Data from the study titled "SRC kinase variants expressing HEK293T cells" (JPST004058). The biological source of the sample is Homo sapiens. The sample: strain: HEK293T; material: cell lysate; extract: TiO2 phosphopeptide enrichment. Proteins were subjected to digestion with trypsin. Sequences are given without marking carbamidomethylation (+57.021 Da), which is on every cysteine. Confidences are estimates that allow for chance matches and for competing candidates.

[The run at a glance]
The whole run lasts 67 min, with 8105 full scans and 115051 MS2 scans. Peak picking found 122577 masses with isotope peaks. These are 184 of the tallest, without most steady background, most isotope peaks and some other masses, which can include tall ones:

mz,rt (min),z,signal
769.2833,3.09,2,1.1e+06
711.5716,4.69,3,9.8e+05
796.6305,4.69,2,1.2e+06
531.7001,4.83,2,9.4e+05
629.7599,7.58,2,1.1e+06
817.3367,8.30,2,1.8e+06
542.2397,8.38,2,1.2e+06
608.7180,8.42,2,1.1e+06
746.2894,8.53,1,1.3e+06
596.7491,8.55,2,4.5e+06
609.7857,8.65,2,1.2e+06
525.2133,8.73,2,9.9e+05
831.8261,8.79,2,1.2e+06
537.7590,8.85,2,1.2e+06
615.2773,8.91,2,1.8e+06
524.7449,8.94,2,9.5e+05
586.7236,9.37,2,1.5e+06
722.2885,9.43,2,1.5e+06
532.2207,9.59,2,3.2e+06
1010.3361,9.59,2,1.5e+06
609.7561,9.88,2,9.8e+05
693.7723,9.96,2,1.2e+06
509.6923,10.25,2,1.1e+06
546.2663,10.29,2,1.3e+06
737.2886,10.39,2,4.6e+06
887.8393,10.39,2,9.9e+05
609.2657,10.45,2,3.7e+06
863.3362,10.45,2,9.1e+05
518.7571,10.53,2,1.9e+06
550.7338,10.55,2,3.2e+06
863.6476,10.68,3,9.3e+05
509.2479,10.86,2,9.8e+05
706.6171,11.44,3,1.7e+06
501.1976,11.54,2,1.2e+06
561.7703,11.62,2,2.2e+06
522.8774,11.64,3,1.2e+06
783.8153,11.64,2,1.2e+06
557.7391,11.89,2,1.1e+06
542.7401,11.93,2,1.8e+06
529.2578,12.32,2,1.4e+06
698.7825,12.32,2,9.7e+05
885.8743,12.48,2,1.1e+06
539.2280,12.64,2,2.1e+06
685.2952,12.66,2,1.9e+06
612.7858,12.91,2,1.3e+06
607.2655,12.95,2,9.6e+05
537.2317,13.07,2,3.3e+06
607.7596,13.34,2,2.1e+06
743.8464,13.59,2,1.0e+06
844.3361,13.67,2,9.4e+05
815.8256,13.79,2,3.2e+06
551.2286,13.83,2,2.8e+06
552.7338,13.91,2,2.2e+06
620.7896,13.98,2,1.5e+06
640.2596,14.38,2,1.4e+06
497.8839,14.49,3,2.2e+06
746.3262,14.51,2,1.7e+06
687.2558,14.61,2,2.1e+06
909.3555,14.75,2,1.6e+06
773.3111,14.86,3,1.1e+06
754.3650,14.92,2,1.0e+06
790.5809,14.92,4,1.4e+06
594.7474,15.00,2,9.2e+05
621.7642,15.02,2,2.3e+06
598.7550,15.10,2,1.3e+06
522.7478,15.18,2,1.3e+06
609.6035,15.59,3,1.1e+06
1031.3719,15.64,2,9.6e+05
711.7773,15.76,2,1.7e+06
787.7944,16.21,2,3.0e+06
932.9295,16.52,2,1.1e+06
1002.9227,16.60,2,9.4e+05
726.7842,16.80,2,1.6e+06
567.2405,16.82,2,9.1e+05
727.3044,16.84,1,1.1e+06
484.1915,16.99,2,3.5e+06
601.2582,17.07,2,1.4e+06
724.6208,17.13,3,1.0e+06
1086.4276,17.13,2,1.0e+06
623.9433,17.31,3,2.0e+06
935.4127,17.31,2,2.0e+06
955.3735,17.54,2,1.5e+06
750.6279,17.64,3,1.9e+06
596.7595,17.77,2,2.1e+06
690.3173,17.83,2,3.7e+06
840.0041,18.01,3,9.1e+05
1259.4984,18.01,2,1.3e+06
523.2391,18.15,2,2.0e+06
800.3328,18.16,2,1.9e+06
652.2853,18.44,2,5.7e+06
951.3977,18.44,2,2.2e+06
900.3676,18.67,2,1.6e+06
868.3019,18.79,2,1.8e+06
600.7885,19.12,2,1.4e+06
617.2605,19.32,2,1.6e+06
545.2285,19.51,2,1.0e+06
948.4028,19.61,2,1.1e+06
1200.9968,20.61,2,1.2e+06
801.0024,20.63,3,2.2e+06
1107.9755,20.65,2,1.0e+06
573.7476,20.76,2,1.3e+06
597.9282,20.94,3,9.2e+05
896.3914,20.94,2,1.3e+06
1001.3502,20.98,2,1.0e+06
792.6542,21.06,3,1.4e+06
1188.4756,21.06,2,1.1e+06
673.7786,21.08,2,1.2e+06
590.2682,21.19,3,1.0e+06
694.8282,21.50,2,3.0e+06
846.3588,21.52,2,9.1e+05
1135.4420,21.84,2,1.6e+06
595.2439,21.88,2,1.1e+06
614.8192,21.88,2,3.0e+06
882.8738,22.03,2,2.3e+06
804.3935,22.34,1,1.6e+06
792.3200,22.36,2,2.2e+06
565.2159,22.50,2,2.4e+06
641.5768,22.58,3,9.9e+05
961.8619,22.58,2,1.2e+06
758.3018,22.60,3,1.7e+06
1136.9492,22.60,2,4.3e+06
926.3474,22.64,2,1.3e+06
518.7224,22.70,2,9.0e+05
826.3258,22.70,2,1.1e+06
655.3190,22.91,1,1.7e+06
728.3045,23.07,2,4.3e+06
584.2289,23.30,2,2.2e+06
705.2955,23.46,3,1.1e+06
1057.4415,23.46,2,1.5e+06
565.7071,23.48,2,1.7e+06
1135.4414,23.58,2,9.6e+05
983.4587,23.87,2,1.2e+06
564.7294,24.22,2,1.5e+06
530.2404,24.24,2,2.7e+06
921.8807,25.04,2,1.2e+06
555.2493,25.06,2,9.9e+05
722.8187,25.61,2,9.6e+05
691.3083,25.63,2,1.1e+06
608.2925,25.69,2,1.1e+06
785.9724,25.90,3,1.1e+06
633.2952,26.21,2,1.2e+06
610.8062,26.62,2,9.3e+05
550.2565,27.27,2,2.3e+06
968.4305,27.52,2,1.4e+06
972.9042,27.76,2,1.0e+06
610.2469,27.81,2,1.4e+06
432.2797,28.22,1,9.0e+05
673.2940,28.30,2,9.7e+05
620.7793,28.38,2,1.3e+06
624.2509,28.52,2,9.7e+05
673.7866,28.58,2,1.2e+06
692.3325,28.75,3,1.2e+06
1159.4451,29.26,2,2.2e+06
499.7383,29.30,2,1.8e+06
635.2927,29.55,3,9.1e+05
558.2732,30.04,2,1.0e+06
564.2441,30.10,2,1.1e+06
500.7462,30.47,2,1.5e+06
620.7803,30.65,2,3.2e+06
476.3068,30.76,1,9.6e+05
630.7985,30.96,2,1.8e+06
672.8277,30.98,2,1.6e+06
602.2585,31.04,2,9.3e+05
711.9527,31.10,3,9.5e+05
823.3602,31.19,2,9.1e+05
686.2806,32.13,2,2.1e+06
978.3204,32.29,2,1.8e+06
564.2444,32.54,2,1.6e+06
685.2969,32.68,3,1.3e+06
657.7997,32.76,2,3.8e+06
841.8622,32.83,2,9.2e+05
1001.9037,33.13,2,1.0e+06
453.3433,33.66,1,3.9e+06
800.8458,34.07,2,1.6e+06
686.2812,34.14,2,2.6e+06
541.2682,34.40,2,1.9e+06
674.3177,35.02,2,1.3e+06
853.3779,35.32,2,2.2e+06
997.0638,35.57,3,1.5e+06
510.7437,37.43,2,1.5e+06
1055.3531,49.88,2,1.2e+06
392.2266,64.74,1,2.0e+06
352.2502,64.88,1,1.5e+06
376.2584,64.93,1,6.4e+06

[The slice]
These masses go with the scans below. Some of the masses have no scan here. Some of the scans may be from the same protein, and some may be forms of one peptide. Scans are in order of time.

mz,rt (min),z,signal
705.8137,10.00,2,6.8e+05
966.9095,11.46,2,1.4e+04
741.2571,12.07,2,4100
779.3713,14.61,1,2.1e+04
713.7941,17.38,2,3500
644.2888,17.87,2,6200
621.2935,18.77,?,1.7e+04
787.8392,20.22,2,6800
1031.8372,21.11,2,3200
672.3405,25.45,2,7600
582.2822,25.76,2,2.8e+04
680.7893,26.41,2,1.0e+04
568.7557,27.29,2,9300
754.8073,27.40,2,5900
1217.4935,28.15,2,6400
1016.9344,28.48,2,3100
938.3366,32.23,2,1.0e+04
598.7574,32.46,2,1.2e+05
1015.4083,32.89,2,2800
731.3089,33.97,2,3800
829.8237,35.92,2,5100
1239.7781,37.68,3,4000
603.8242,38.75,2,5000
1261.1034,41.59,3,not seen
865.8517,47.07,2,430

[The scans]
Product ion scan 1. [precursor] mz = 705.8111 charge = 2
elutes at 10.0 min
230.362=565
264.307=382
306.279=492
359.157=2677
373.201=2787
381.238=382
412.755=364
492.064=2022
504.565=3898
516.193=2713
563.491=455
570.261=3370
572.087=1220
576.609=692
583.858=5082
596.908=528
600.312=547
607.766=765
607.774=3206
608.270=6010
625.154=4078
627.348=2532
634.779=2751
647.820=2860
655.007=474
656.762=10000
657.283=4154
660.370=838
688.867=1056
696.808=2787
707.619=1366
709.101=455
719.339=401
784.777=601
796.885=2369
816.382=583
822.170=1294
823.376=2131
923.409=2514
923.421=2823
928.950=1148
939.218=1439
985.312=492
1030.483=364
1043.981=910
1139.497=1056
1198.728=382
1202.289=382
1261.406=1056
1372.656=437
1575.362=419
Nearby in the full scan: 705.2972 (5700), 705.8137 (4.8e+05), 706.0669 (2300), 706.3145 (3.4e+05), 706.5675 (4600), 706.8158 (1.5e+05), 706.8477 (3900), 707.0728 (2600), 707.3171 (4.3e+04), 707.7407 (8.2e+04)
Interpreted peaks: 359.157 = b4, 373.201 = y3, 570.261 = y10++, 627.348 = y6-H3PO4, 634.779 = y11++, 696.808 = p-H2O++, 923.421 = y8, 1139.497 = y10
Potential peptides:
- AAESETPGKS[Phospho]PEK 75%
- AAESET[Phospho]PGKSPEK 20%
Localization is not certain.
Protein: Ribosomal L1 domain-containing protein 1 (RSL1D1, O76021)

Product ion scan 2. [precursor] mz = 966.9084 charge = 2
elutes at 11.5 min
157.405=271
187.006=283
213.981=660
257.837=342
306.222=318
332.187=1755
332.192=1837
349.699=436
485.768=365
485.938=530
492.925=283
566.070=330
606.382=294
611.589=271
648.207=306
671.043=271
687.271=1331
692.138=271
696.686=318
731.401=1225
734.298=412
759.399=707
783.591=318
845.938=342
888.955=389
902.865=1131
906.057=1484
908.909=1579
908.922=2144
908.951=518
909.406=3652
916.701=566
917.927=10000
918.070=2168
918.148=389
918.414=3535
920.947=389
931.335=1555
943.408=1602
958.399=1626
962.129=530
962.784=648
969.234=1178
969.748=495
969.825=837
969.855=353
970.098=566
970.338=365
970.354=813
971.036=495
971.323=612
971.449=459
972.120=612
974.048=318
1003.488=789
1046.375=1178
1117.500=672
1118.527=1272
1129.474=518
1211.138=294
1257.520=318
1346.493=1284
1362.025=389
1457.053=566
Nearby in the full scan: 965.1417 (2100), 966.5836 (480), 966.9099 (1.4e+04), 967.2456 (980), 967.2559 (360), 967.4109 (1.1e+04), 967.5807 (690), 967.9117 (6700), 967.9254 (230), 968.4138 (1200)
Interpreted peaks: 332.192 = y3, 687.271 = y6, 759.399 = b7, 902.865 = y16++, 917.927 = p-H3PO4++, 931.335 = y8, 958.399 = p-NH3++, 1046.375 = y9, 1117.500 = b10, 1346.493 = y12
Potential peptides:
- KETVETAQDDETSS[Phospho]QGK 70%
- KETVETAQDDETS[Phospho]SQGK 15%
- KETVETAQDDET[Phospho]SSQGK 15%
Localization is not certain.
Protein: Dedicator of cytokinesis protein 11 (DOCK11, Q5JSL3)

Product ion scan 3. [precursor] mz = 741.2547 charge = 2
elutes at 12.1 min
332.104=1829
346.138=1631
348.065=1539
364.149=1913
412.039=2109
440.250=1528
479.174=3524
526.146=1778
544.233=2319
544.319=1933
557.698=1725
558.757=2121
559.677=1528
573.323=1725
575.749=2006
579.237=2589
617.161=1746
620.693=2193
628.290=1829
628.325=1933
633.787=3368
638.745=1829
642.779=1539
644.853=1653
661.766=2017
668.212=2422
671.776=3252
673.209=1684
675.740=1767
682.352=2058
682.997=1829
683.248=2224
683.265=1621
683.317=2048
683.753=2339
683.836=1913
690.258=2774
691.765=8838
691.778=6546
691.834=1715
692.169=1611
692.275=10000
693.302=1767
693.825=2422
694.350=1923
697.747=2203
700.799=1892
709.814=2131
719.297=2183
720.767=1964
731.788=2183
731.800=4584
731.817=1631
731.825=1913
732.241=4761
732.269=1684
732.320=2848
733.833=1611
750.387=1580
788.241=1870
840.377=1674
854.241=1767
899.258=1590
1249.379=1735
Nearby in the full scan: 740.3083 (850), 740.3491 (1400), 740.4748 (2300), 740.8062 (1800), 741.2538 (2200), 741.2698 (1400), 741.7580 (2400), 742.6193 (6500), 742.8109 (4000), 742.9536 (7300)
Interpreted peaks: 346.138 = b3-H2O, 364.149 = b3, 479.174 = b4, 559.677 = y9++, 673.209 = y5, 690.258 = y6-H3PO4, 692.275 = p-H3PO4++, 732.241 = p-H2O++, 788.241 = y6, 899.258 = y7-NH3
Potential peptides:
- FSEDSQDS[Phospho]DDEK 90%
Protein: a variant or close relative of Prostaglandin E synthase 3 (PTGES3, Q15185)

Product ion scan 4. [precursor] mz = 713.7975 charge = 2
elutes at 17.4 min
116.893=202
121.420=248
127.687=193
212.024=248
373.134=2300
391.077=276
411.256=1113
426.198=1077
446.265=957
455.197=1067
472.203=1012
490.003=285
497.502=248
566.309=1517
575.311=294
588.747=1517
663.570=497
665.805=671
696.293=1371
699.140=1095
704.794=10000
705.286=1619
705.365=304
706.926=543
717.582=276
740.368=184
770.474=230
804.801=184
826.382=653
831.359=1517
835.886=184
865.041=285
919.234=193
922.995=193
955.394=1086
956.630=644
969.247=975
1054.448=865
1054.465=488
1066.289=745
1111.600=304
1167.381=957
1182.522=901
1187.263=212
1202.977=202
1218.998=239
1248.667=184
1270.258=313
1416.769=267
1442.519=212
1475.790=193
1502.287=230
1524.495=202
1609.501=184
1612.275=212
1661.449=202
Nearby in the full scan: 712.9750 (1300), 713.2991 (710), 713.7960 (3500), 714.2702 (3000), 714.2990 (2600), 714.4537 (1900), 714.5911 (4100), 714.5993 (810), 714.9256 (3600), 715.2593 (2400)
Interpreted peaks: 373.134 = b3, 446.265 = y4, 472.203 = b4, 704.794 = p-H2O++, 705.286 = p-NH3++, 955.394 = y7, 1054.465 = y8, 1167.381 = b9, 1182.522 = y9
Potential peptides:
- EDQVEY[Phospho]HEGLK 99%
Protein: Dedicator of cytokinesis protein 11 (DOCK11, Q5JSL3)

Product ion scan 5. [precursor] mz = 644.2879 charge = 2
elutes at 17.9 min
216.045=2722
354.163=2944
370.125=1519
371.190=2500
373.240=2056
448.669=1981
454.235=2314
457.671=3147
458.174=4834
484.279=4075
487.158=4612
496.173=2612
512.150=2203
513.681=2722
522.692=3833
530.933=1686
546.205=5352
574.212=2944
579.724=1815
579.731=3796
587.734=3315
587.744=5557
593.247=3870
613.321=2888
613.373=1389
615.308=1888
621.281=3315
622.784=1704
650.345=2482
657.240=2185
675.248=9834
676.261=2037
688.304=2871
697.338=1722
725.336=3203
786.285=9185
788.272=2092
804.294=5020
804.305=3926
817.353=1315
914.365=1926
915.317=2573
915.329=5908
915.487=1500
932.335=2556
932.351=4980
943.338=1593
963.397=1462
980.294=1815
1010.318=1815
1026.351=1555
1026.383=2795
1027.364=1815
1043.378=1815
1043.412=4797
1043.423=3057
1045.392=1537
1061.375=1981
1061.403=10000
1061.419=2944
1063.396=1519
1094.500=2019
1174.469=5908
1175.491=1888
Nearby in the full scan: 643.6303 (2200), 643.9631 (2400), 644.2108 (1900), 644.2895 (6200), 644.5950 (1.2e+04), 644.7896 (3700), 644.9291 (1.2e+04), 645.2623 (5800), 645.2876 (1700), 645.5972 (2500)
Interpreted peaks: 457.671 = y6-H2O++, 458.174 = y6-NH3++, 484.279 = b4, 522.692 = y7-NH3++, 546.205 = y3, 587.744 = y8++, 613.321 = b5, 657.240 = y4-H2O, 675.248 = y4, 725.336 = b6-NH3, 786.285 = y5-H2O, 804.294 = y5, 915.329 = y6-NH3, 932.351 = y6, 1043.378 = y7-H2O, 1061.403 = y7, 1174.469 = y8
Potential peptides:
- ILEQEEY[Phospho]QR 99%
Protein: Myosin-9 (MYH9, P35579) (or a close relative)

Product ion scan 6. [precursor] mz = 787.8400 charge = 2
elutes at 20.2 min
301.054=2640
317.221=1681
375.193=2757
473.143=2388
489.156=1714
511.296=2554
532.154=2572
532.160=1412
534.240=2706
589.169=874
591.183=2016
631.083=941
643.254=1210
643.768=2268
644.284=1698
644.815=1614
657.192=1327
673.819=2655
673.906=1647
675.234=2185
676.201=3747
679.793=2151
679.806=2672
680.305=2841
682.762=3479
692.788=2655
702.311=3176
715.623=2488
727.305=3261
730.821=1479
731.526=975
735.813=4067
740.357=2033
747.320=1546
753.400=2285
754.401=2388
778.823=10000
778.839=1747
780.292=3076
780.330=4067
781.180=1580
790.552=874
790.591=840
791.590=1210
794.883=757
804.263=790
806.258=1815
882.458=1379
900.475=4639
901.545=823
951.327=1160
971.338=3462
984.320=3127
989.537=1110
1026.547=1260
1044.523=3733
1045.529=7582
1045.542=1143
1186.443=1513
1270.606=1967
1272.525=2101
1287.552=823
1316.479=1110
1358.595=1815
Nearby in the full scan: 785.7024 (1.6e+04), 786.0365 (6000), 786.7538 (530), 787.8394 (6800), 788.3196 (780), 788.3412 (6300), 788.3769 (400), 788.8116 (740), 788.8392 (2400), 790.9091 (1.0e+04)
Interpreted peaks: 317.221 = y3, 473.143 = int TAY[Phospho]G, 511.296 = y5, 644.284 = y11++, 657.192 = b6-H2O, 679.793 = y12++, 753.400 = y7, 778.823 = p-H2O++, 804.263 = b7-H2O, 900.475 = y8, 1044.523 = y10, 1287.552 = y11, 1358.595 = y12
Potential peptides:
- DTAY[Phospho]GSFQNGHGIK 99%
Protein: Dedicator of cytokinesis protein 11 (DOCK11, Q5JSL3)

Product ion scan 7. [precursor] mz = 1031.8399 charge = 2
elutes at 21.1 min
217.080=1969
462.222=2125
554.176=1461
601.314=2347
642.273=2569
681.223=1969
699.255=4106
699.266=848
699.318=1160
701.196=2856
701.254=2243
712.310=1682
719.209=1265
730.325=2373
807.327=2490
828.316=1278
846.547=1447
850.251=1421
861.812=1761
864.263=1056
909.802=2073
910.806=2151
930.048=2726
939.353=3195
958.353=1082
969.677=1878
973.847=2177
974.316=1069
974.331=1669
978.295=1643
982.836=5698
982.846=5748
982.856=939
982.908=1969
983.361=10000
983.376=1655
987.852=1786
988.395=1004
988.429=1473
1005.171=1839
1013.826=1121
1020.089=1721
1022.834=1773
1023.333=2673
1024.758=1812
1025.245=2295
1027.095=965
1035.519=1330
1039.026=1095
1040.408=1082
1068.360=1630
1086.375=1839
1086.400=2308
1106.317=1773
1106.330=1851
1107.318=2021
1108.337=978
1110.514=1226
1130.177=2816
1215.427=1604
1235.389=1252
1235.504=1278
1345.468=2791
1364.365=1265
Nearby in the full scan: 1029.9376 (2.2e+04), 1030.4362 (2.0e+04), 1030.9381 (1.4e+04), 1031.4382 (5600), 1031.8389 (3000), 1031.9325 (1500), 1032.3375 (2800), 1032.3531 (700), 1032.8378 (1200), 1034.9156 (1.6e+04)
Interpreted peaks: 217.080 = a2, 699.266 = y6, 701.196 = b6-H2O, 719.209 = b6, 730.325 = y7-H3PO4, 828.316 = y7, 909.802 = y15++, 939.353 = y8-H2O, 974.331 = y16++, 982.846 = p-H3PO4++, 988.429 = y9-H3PO4, 1022.834 = p-H2O++, 1023.333 = p-NH3++, 1068.360 = y9-H2O, 1086.400 = y9, 1106.330 = b9, 1215.427 = y10, 1235.389 = b10
Potential peptides:
- DEDDDEEEEEEGGS[Phospho]WGR 99%
Protein: HCLS1-associated protein X-1 (HAX1, O00165)

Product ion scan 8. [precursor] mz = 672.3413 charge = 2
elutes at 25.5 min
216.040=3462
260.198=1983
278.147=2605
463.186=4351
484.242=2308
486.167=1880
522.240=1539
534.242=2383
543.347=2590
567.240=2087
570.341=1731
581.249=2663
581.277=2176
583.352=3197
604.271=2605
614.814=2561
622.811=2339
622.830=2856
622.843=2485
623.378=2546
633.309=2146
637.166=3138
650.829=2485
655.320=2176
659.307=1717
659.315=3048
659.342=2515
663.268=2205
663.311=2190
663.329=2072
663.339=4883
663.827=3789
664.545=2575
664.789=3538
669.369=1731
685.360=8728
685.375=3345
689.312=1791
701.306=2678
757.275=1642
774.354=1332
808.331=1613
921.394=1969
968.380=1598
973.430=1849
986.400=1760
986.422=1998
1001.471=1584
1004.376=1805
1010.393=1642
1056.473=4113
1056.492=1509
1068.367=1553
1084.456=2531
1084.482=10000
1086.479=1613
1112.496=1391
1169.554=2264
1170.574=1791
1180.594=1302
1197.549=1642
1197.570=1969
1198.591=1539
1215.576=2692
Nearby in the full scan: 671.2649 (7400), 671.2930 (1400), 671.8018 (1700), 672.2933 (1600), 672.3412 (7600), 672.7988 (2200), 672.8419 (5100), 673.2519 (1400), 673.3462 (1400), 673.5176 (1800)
Interpreted peaks: 260.198 = y2, 534.242 = b9-NH3++, 570.341 = b5, 659.315 = y5, 663.339 = p-H2O++, 663.827 = p-NH3++, 685.360 = b6, 774.354 = y6, 968.380 = b8-NH3, 973.430 = y8, 1056.492 = a9, 1084.482 = b9, 1169.554 = y10-H2O, 1197.570 = b10
Potential peptides:
- RTIAQDY[Phospho]GVLK 99%
Protein: Peroxiredoxin-1 (PRDX1, Q06830)

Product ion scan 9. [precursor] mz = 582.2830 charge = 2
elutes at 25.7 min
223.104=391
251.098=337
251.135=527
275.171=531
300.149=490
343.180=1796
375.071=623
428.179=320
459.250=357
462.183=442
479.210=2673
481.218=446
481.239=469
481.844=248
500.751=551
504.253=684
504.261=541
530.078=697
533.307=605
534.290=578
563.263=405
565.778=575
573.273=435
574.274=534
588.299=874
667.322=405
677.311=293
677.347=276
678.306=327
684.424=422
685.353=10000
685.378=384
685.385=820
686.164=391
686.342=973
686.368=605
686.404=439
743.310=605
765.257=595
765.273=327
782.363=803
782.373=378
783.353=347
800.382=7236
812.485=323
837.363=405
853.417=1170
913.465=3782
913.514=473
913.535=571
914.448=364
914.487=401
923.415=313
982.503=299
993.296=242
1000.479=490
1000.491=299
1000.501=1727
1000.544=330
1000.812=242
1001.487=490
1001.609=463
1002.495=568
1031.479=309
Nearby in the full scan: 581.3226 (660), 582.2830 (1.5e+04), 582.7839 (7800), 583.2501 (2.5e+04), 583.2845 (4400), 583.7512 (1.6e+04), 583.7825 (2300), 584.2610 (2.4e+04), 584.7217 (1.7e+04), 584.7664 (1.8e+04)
Interpreted peaks: 223.104 = a2, 251.098 = b2, 343.180 = y6++, 459.250 = y4, 479.210 = b4, 500.751 = y9++, 573.273 = p-H2O++, 588.299 = y5, 685.353 = y6, 782.373 = y7-H2O, 783.353 = y7-NH3, 800.382 = y7, 913.465 = y8, 982.503 = y9-H2O, 1000.491 = y9
Potential peptides:
- YSLDPENPTK 99%
Protein: Large ribosomal subunit protein uL22 (RPL17, P18621)

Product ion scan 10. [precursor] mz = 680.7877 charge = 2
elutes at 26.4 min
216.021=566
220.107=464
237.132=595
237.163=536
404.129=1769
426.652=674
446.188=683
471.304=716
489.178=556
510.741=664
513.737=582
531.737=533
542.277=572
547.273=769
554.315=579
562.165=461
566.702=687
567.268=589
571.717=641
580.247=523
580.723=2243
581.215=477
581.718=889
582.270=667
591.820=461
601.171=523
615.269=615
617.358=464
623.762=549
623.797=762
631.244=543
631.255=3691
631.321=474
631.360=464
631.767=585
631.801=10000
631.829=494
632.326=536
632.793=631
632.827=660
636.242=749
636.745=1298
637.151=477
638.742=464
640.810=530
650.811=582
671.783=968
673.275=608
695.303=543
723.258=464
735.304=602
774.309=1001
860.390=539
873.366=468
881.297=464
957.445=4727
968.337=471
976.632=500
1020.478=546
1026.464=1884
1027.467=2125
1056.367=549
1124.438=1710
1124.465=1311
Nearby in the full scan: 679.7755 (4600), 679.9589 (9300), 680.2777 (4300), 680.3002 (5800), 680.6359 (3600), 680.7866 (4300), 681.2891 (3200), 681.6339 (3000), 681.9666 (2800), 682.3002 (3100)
Interpreted peaks: 237.132 = b2, 404.129 = b3, 513.737 = y8-H3PO4++, 582.270 = y9-H3PO4++, 617.358 = y5, 631.255 = y9++, 631.801 = p-H3PO4++, 671.783 = p-H2O++, 860.390 = y6, 957.445 = y7, 968.337 = b7-H2O, 1026.464 = y8-H3PO4, 1027.467 = y8-H3PO4 isotope, 1124.438 = y8
Potential peptides:
- VHS[Phospho]PY[Phospho]EISIR 95%
Protein: Synaptosomal-associated protein 47 (SNAP47, Q5SQN1)

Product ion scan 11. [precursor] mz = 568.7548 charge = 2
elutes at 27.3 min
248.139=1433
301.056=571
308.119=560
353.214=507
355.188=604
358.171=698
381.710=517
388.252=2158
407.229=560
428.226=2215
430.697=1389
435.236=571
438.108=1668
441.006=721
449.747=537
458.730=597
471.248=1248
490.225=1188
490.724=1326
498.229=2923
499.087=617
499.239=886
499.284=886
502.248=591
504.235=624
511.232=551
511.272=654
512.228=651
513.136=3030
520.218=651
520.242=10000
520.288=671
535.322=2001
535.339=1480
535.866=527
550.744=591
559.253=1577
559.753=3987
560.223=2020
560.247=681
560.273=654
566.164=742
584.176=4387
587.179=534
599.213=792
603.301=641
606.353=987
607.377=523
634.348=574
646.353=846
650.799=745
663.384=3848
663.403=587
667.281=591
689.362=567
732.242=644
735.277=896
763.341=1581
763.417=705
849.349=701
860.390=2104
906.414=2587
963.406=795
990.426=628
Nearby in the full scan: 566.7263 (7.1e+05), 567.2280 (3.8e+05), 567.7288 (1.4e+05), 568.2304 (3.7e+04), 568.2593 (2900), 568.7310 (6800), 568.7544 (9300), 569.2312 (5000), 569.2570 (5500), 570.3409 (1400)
Interpreted peaks: 388.252 = y3, 504.235 = y8++, 513.136 = b4-H2O, 535.322 = y4, 559.753 = p-H2O++, 560.247 = p-NH3++, 584.176 = b5-H2O, 606.353 = y5, 646.353 = y6-NH3, 663.384 = y6, 906.414 = y7, 990.426 = y8-NH3
Potential peptides:
- ETY[Phospho]GAFLQK 99%
Protein: Exocyst complex component 7 (EXOC7, Q9UPT5)

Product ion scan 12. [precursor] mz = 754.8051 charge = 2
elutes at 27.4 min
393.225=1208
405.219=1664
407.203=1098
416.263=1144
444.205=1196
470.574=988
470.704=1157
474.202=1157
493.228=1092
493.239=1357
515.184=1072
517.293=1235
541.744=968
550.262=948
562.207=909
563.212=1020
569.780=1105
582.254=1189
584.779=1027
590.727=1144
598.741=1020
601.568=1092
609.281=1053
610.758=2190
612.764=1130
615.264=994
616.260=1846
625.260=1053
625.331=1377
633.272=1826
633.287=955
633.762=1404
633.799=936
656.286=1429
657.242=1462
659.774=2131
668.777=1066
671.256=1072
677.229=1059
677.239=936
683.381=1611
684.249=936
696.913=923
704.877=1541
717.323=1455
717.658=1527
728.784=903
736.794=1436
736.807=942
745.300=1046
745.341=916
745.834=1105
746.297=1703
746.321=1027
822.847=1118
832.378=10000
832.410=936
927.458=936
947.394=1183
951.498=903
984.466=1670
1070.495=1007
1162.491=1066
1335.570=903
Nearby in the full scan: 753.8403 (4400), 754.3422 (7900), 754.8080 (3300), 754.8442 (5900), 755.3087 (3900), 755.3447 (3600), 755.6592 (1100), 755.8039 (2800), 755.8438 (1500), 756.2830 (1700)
Interpreted peaks: 393.225 = y3, 474.202 = y7++, 562.207 = b6, 616.260 = y10-H2O++, 625.260 = y10++, 659.774 = y11-H2O++, 668.777 = y11++, 677.239 = b7, 746.297 = p-NH3++, 832.378 = y6, 947.394 = y7, 1162.491 = y9
Potential peptides:
- DGSSTNDPY[Phospho]VAFR 99%
Protein: Enhancer of polycomb homolog 1 (EPC1, Q9H2F5)

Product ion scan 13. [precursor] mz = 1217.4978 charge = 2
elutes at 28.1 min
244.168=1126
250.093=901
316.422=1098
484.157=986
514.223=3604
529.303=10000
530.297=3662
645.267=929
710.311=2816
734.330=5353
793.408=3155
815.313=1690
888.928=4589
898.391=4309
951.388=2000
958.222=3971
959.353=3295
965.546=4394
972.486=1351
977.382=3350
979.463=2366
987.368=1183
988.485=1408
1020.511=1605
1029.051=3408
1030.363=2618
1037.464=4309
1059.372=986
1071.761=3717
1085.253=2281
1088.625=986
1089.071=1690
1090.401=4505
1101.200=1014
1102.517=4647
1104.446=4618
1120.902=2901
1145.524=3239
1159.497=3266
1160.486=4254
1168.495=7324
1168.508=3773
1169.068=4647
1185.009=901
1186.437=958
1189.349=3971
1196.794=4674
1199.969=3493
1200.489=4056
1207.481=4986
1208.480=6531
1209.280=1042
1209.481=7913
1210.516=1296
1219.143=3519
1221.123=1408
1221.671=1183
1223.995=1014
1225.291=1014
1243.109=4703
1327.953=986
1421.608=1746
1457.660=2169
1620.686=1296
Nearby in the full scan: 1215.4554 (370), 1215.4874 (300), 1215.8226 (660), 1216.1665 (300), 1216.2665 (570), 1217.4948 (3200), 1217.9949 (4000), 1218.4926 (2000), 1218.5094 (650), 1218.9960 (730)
Interpreted peaks: 244.168 = y2, 529.303 = y5, 710.311 = y6, 734.330 = b7, 959.353 = b8-H2O, 977.382 = b8, 1168.495 = y10-H2O, 1168.508 = p-H3PO4++, 1208.480 = p-H2O++, 1457.660 = y13
Potential peptides:
- YTPTSPSY[Phospho]SPSSPEYT[Phospho]PTSPK 10%
- YTPTSPSY[Phospho]S[Phospho]PSSPEYTPTSPK 10%
- YTPTSPSY[Phospho]SPSS[Phospho]PEYTPTSPK 10%
- YTPTS[Phospho]PSYSPSSPEYT[Phospho]PTSPK 10%
Localization is not certain.
Protein: DNA-directed RNA polymerase II subunit RPB1 (POLR2A, P24928), if the peptide is right

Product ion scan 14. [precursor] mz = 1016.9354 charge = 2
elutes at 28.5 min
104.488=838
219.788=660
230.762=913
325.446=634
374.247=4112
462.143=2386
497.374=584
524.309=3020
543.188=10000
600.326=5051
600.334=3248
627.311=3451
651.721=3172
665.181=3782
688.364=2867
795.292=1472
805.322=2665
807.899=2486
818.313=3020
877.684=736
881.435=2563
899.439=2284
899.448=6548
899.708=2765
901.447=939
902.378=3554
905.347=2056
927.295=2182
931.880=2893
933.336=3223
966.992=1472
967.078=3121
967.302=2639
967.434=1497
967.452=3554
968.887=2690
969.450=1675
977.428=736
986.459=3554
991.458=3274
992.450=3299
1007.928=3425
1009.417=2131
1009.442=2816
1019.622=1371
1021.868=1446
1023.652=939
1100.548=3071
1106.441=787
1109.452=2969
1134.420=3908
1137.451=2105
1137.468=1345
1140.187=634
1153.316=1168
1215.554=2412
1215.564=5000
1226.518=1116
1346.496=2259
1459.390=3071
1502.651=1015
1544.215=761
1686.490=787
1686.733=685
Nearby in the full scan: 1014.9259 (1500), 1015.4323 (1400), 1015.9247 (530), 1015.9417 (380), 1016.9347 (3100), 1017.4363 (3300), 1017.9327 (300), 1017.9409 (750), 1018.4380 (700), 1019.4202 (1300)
Interpreted peaks: 543.188 = b4, 600.334 = y5, 818.313 = b6, 881.435 = y8-H2O, 899.448 = y8, 905.347 = a7, 931.880 = y15++, 933.336 = b7, 969.450 = y9-NH3, 1007.928 = p-H2O++, 1134.420 = b9, 1215.554 = y11, 1346.496 = b11
Potential peptides:
- AVEY[Phospho]FQDNSPDSPELNK 90%
Protein: Exocyst complex component 7 (EXOC7, Q9UPT5)

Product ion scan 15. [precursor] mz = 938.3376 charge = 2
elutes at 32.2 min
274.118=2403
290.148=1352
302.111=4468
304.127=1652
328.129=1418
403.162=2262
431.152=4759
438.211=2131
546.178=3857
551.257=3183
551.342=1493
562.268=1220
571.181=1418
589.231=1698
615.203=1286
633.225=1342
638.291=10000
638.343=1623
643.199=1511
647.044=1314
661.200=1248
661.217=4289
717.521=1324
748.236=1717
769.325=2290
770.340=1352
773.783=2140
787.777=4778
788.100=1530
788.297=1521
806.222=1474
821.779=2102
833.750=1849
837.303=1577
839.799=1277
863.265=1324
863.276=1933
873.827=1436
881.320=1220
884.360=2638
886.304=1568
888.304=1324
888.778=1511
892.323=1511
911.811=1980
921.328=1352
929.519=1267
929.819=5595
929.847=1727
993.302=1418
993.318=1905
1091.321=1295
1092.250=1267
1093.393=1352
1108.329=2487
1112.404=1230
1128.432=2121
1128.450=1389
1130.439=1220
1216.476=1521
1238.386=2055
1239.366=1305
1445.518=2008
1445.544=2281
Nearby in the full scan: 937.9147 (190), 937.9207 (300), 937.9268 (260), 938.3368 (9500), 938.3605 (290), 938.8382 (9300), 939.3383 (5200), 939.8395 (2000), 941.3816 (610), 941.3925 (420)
Interpreted peaks: 274.118 = a2, 290.148 = y2, 302.111 = b2, 403.162 = a3, 431.152 = b3, 546.178 = b4, 551.257 = y4, 638.291 = y5, 643.199 = b5-H2O, 661.217 = b5, 748.236 = b6, 769.325 = y6, 787.777 = y13++, 863.265 = b7, 884.360 = y7, 929.819 = p-NH3++, 1128.432 = y9, 1238.386 = b10, 1445.518 = y12
Potential peptides:
- DWEDDSDEDMSNFDR 99%
Protein: Prostaglandin E synthase 3 (PTGES3, Q15185)

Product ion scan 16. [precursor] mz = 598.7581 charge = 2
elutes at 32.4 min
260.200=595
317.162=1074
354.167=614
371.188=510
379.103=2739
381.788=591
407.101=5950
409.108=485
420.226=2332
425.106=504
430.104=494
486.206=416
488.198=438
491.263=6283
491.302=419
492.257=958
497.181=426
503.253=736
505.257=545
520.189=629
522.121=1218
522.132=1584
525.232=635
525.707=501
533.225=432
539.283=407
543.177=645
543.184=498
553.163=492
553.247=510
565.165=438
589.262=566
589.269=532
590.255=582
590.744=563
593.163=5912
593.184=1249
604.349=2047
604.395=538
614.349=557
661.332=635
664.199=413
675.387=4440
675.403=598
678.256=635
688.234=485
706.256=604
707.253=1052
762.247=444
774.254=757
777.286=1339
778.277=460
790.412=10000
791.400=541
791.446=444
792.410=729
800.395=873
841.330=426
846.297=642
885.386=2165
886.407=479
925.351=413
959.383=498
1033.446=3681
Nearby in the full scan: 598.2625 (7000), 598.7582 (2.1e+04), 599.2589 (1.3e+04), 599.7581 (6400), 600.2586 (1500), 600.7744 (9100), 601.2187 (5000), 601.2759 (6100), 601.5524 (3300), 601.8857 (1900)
Interpreted peaks: 260.200 = y2, 379.103 = a2, 407.101 = b2, 420.226 = y3, 491.263 = y4, 522.132 = b3, 590.255 = p-NH3++, 593.163 = b4, 604.349 = y5, 675.387 = y6, 678.256 = a5, 688.234 = b5-H2O, 706.256 = b5, 777.286 = b6, 790.412 = y7
Potential peptides:
- Y[Phospho]YDAIACLK 70%
- YY[Phospho]DAIACLK 25%
Localization is not certain.
Protein: AH receptor-interacting protein (AIP, O00170)

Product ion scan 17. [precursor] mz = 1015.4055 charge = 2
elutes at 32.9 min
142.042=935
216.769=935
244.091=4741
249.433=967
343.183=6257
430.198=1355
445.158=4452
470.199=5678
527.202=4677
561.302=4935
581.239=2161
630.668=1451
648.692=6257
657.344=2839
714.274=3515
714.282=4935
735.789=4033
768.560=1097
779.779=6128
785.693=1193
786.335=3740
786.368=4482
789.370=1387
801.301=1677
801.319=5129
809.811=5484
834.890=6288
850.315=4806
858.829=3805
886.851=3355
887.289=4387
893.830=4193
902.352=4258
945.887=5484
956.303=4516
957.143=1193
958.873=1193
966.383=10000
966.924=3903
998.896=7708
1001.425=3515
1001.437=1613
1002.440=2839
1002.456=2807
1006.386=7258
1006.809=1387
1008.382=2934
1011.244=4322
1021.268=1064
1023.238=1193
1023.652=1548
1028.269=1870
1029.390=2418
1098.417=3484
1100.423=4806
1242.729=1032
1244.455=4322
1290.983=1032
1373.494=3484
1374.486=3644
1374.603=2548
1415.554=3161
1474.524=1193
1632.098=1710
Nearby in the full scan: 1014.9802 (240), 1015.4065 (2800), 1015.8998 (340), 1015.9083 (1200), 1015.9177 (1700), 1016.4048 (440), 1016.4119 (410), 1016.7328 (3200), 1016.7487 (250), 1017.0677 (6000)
Interpreted peaks: 430.198 = b4, 470.199 = y3, 527.202 = b5-NH3, 581.239 = y4-H2O, 714.274 = y5, 786.368 = b7, 801.301 = y6, 1001.425 = y8, 1006.386 = p-H2O++, 1029.390 = b8, 1098.417 = b9-H2O, 1244.455 = y9, 1373.494 = y10, 1374.486 = y10 isotope
Potential peptides:
- VQDSNLEY[Phospho]SLSDEYCK 90%
Protein: Dedicator of cytokinesis protein 11 (DOCK11, Q5JSL3)

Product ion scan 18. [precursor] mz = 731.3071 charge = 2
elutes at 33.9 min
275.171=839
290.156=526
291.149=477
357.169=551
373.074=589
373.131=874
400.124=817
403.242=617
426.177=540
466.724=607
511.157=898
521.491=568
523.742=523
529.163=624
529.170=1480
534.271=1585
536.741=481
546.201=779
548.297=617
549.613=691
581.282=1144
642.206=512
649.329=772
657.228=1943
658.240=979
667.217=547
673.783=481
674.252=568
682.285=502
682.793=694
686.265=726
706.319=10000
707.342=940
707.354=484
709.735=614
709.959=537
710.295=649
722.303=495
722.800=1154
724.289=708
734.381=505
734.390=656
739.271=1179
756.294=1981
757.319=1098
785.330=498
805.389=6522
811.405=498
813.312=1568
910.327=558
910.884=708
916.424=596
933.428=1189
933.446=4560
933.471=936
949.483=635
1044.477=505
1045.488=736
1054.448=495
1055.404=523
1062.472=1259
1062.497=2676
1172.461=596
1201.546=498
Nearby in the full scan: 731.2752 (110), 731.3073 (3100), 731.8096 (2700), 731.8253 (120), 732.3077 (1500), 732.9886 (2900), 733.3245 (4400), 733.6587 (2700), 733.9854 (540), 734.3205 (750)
Interpreted peaks: 400.124 = b3, 511.157 = b4-H2O, 529.170 = b4, 534.271 = y4, 581.282 = y10++, 657.228 = b5, 706.319 = y6, 722.303 = p-H2O++, 722.800 = p-NH3++, 739.271 = b6-NH3, 756.294 = b6, 805.389 = y7, 813.312 = b7, 910.327 = b8-H2O, 916.424 = y8-NH3, 933.446 = y8, 1044.477 = y9-H2O, 1062.497 = y9, 1172.461 = b10, 1201.546 = y11-NH3
Potential peptides:
- Y[Phospho]GVEQVGDMIDR 99%
Protein: Exocyst complex component 7 (EXOC7, Q9UPT5)

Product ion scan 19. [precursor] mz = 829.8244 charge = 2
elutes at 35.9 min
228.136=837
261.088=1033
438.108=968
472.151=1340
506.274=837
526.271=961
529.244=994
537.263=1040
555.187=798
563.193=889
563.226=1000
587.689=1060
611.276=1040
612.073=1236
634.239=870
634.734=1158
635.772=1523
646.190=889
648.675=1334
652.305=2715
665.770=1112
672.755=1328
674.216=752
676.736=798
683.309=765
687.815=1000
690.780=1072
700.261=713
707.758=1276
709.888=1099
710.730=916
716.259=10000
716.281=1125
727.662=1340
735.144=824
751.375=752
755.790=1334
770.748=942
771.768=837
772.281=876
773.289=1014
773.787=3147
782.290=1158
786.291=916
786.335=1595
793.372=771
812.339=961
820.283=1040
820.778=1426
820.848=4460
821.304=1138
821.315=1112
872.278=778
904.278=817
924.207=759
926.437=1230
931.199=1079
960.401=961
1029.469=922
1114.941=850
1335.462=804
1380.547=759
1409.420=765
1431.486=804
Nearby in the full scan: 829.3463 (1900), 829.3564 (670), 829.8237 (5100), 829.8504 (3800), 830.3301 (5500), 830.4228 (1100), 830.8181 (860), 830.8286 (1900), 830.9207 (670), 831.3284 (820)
Interpreted peaks: 228.136 = b2, 261.088 = y2-H2O, 529.244 = y4, 634.239 = b10++, 690.780 = b11++, 716.259 = y11++, 773.289 = y12++, 786.291 = b6, 786.335 = y6, 821.315 = p-NH3++, 960.401 = y8, 1380.547 = b11, 1431.486 = y11
Potential peptides:
- INPY[Phospho]MSSPCHIEM 95%
Protein: Large ribosomal subunit protein uL22 (RPL17, P18621)

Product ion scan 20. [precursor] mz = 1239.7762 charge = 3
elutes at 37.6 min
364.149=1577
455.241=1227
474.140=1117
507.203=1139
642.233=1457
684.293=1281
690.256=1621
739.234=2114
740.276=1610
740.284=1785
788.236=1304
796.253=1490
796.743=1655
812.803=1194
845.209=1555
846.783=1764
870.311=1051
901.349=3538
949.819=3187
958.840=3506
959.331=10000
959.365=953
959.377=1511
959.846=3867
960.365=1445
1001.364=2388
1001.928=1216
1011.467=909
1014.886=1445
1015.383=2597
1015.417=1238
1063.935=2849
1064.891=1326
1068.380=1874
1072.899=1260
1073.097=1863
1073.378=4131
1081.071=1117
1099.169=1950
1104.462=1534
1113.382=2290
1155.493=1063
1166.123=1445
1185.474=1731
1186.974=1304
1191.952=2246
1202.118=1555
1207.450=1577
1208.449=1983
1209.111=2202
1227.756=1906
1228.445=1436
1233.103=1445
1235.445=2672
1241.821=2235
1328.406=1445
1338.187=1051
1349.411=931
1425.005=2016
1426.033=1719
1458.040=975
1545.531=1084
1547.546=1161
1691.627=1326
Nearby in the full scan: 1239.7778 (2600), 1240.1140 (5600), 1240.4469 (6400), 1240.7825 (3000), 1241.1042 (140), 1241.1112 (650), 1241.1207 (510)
Interpreted peaks: 364.149 = b3, 642.233 = b5, 690.256 = y6-H3PO4, 788.236 = y6, 796.253 = y14++, 870.311 = b7, 958.840 = y17++, 1001.364 = b8, 1015.383 = y18++, 1072.899 = y19++, 1235.445 = y22-H2O++
Potential peptides:
- FSEMM[Oxidation]NNMGGDEDVDLPEVDGADDDSQDS[Phospho]DDEK 50%
- FSEM[Oxidation]MNNMGGDEDVDLPEVDGADDDSQDS[Phospho]DDEK 30%
- FSEMMNNM[Oxidation]GGDEDVDLPEVDGADDDSQDS[Phospho]DDEK 5%
Localization is not certain.
Protein: Prostaglandin E synthase 3 (PTGES3, Q15185)

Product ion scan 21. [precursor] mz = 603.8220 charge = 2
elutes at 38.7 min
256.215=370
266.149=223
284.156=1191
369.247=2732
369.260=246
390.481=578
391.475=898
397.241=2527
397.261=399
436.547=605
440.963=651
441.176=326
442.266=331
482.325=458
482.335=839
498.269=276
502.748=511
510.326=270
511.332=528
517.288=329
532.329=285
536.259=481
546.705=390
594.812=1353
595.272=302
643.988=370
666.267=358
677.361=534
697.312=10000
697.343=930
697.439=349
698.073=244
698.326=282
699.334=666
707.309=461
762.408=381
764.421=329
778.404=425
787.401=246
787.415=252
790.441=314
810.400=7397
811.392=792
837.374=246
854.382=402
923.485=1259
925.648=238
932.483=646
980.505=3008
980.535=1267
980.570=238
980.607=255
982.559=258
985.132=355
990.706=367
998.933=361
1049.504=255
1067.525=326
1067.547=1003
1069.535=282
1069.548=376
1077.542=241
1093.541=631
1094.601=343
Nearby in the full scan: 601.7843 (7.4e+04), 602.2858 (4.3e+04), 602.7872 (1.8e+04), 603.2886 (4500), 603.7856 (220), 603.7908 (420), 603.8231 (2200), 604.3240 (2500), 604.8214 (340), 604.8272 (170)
Interpreted peaks: nothing assigned
Potential peptides: no reliable match

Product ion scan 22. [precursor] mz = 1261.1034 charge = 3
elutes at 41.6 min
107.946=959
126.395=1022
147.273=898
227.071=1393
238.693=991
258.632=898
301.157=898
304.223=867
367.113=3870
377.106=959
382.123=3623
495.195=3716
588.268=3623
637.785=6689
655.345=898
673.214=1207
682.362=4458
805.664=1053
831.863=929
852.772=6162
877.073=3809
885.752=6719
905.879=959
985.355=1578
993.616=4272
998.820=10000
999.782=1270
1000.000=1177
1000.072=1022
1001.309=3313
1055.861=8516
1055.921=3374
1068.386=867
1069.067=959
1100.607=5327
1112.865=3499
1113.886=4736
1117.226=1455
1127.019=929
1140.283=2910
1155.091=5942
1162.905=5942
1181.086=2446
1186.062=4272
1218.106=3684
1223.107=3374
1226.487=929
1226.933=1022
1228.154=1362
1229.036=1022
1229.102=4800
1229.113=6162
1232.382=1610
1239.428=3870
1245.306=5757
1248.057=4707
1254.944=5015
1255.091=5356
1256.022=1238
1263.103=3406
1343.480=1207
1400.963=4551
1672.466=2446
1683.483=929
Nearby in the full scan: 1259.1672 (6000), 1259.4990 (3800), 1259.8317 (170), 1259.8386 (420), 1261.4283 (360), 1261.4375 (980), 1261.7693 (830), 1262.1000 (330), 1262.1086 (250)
Interpreted peaks: 495.195 = b4, 673.214 = y5, 885.752 = y15++, 985.355 = b8, 998.820 = y17++, 1112.865 = y19++, 1255.091 = p-H2O+++, 1343.480 = b12
Potential peptides:
- FSEMMNNMGGDEDVDLPEVDGADDDS[Phospho]QDS[Phospho]DDEK 60%
Protein: Prostaglandin E synthase 3 (PTGES3, Q15185), if the peptide is right

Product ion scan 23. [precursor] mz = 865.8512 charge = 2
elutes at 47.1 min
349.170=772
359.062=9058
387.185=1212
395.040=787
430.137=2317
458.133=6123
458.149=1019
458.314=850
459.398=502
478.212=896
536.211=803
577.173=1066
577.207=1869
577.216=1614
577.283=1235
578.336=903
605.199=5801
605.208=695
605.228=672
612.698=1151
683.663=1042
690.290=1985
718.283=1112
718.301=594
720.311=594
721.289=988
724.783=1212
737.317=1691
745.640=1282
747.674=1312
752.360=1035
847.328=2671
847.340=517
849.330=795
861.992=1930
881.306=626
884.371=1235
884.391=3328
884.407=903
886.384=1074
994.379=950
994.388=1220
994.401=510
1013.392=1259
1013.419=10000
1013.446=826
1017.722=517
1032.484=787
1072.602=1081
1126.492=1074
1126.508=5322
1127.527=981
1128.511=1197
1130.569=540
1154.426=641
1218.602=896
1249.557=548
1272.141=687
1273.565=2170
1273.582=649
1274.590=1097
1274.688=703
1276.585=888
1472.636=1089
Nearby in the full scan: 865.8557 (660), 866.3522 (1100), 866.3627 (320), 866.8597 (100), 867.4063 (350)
Interpreted peaks: 349.170 = y3, 359.062 = b2, 430.137 = a3, 458.133 = b3, 478.212 = y4, 577.207 = a4, 577.283 = y5, 605.199 = b4, 690.290 = a5, 718.283 = b5, 737.317 = y6, 847.328 = b6, 884.391 = y7, 994.401 = b7, 1013.419 = y8, 1126.508 = y9, 1154.426 = b8, 1273.582 = y10
Potential peptides:
- DY[Phospho]VFIEFCVEDSK 99%
Protein: Prostaglandin E synthase 3 (PTGES3, Q15185)

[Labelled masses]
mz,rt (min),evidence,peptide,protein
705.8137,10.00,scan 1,AAESETPGKS[Phospho]PEK (site uncertain),RSL1D1
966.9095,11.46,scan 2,KETVETAQDDETSS[Phospho]QGK (site uncertain),DOCK11
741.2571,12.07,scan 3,FSEDSQDS[Phospho]DDEK,a variant or close relative of PTGES3
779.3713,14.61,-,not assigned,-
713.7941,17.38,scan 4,EDQVEY[Phospho]HEGLK,DOCK11
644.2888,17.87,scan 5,ILEQEEY[Phospho]QR,MYH9 (or a close relative)
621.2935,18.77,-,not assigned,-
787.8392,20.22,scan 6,DTAY[Phospho]GSFQNGHGIK,DOCK11
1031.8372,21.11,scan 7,DEDDDEEEEEEGGS[Phospho]WGR,HAX1
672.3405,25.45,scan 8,RTIAQDY[Phospho]GVLK,PRDX1
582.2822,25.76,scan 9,YSLDPENPTK,RPL17
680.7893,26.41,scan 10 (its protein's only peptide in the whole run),VHS[Phospho]PY[Phospho]EISIR,SNAP47 (rests on one peptide)
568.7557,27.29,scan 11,ETY[Phospho]GAFLQK,EXOC7
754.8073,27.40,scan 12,DGSSTNDPY[Phospho]VAFR,EPC1
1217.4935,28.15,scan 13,YTPTSPSY[Phospho]SPSSPEYT[Phospho]PTSPK (only a guess),"POLR2A, if the peptide is right"
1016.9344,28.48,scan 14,AVEY[Phospho]FQDNSPDSPELNK,EXOC7
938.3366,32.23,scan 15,DWEDDSDEDMSNFDR,PTGES3
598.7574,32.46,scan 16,Y[Phospho]YDAIACLK (site uncertain),AIP
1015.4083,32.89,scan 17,VQDSNLEY[Phospho]SLSDEYCK,DOCK11
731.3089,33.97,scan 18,Y[Phospho]GVEQVGDMIDR,EXOC7
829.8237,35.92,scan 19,INPY[Phospho]MSSPCHIEM,RPL17
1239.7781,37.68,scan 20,FSEMM[Oxidation]NNMGGDEDVDLPEVDGADDDSQDS[Phospho]DDEK (site uncertain),PTGES3
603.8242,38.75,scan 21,not assigned,-
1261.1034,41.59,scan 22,FSEMMNNMGGDEDVDLPEVDGADDDS[Phospho]QDS[Phospho]DDEK (uncertain),"PTGES3, if the peptide is right"
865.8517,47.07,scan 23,DY[Phospho]VFIEFCVEDSK,PTGES3

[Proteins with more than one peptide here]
- Scans 2, 4, 6 and 17: 4 peptides of Dedicator of cytokinesis protein 11 (DOCK11, Q5JSL3). These scans cover residues 283-299, 1096-1111, 1220-1233 and 2007-2017 of its 2073 residues.
- Scans 3, 15, 20 and 23: 4 peptides of Prostaglandin E synthase 3 (PTGES3, Q15185) or of its close relatives. Scan 22 may belong here too.
- Scans 9 and 19: 2 peptides of Large ribosomal subunit protein uL22 (RPL17, P18621). These scans cover residues 4-13 and 136-148 of its 184 residues.
- Scans 11, 14 and 18: 3 peptides of Exocyst complex component 7 (EXOC7, Q9UPT5). These scans cover residues 122-138, 694-702 and 718-729 of its 735 residues.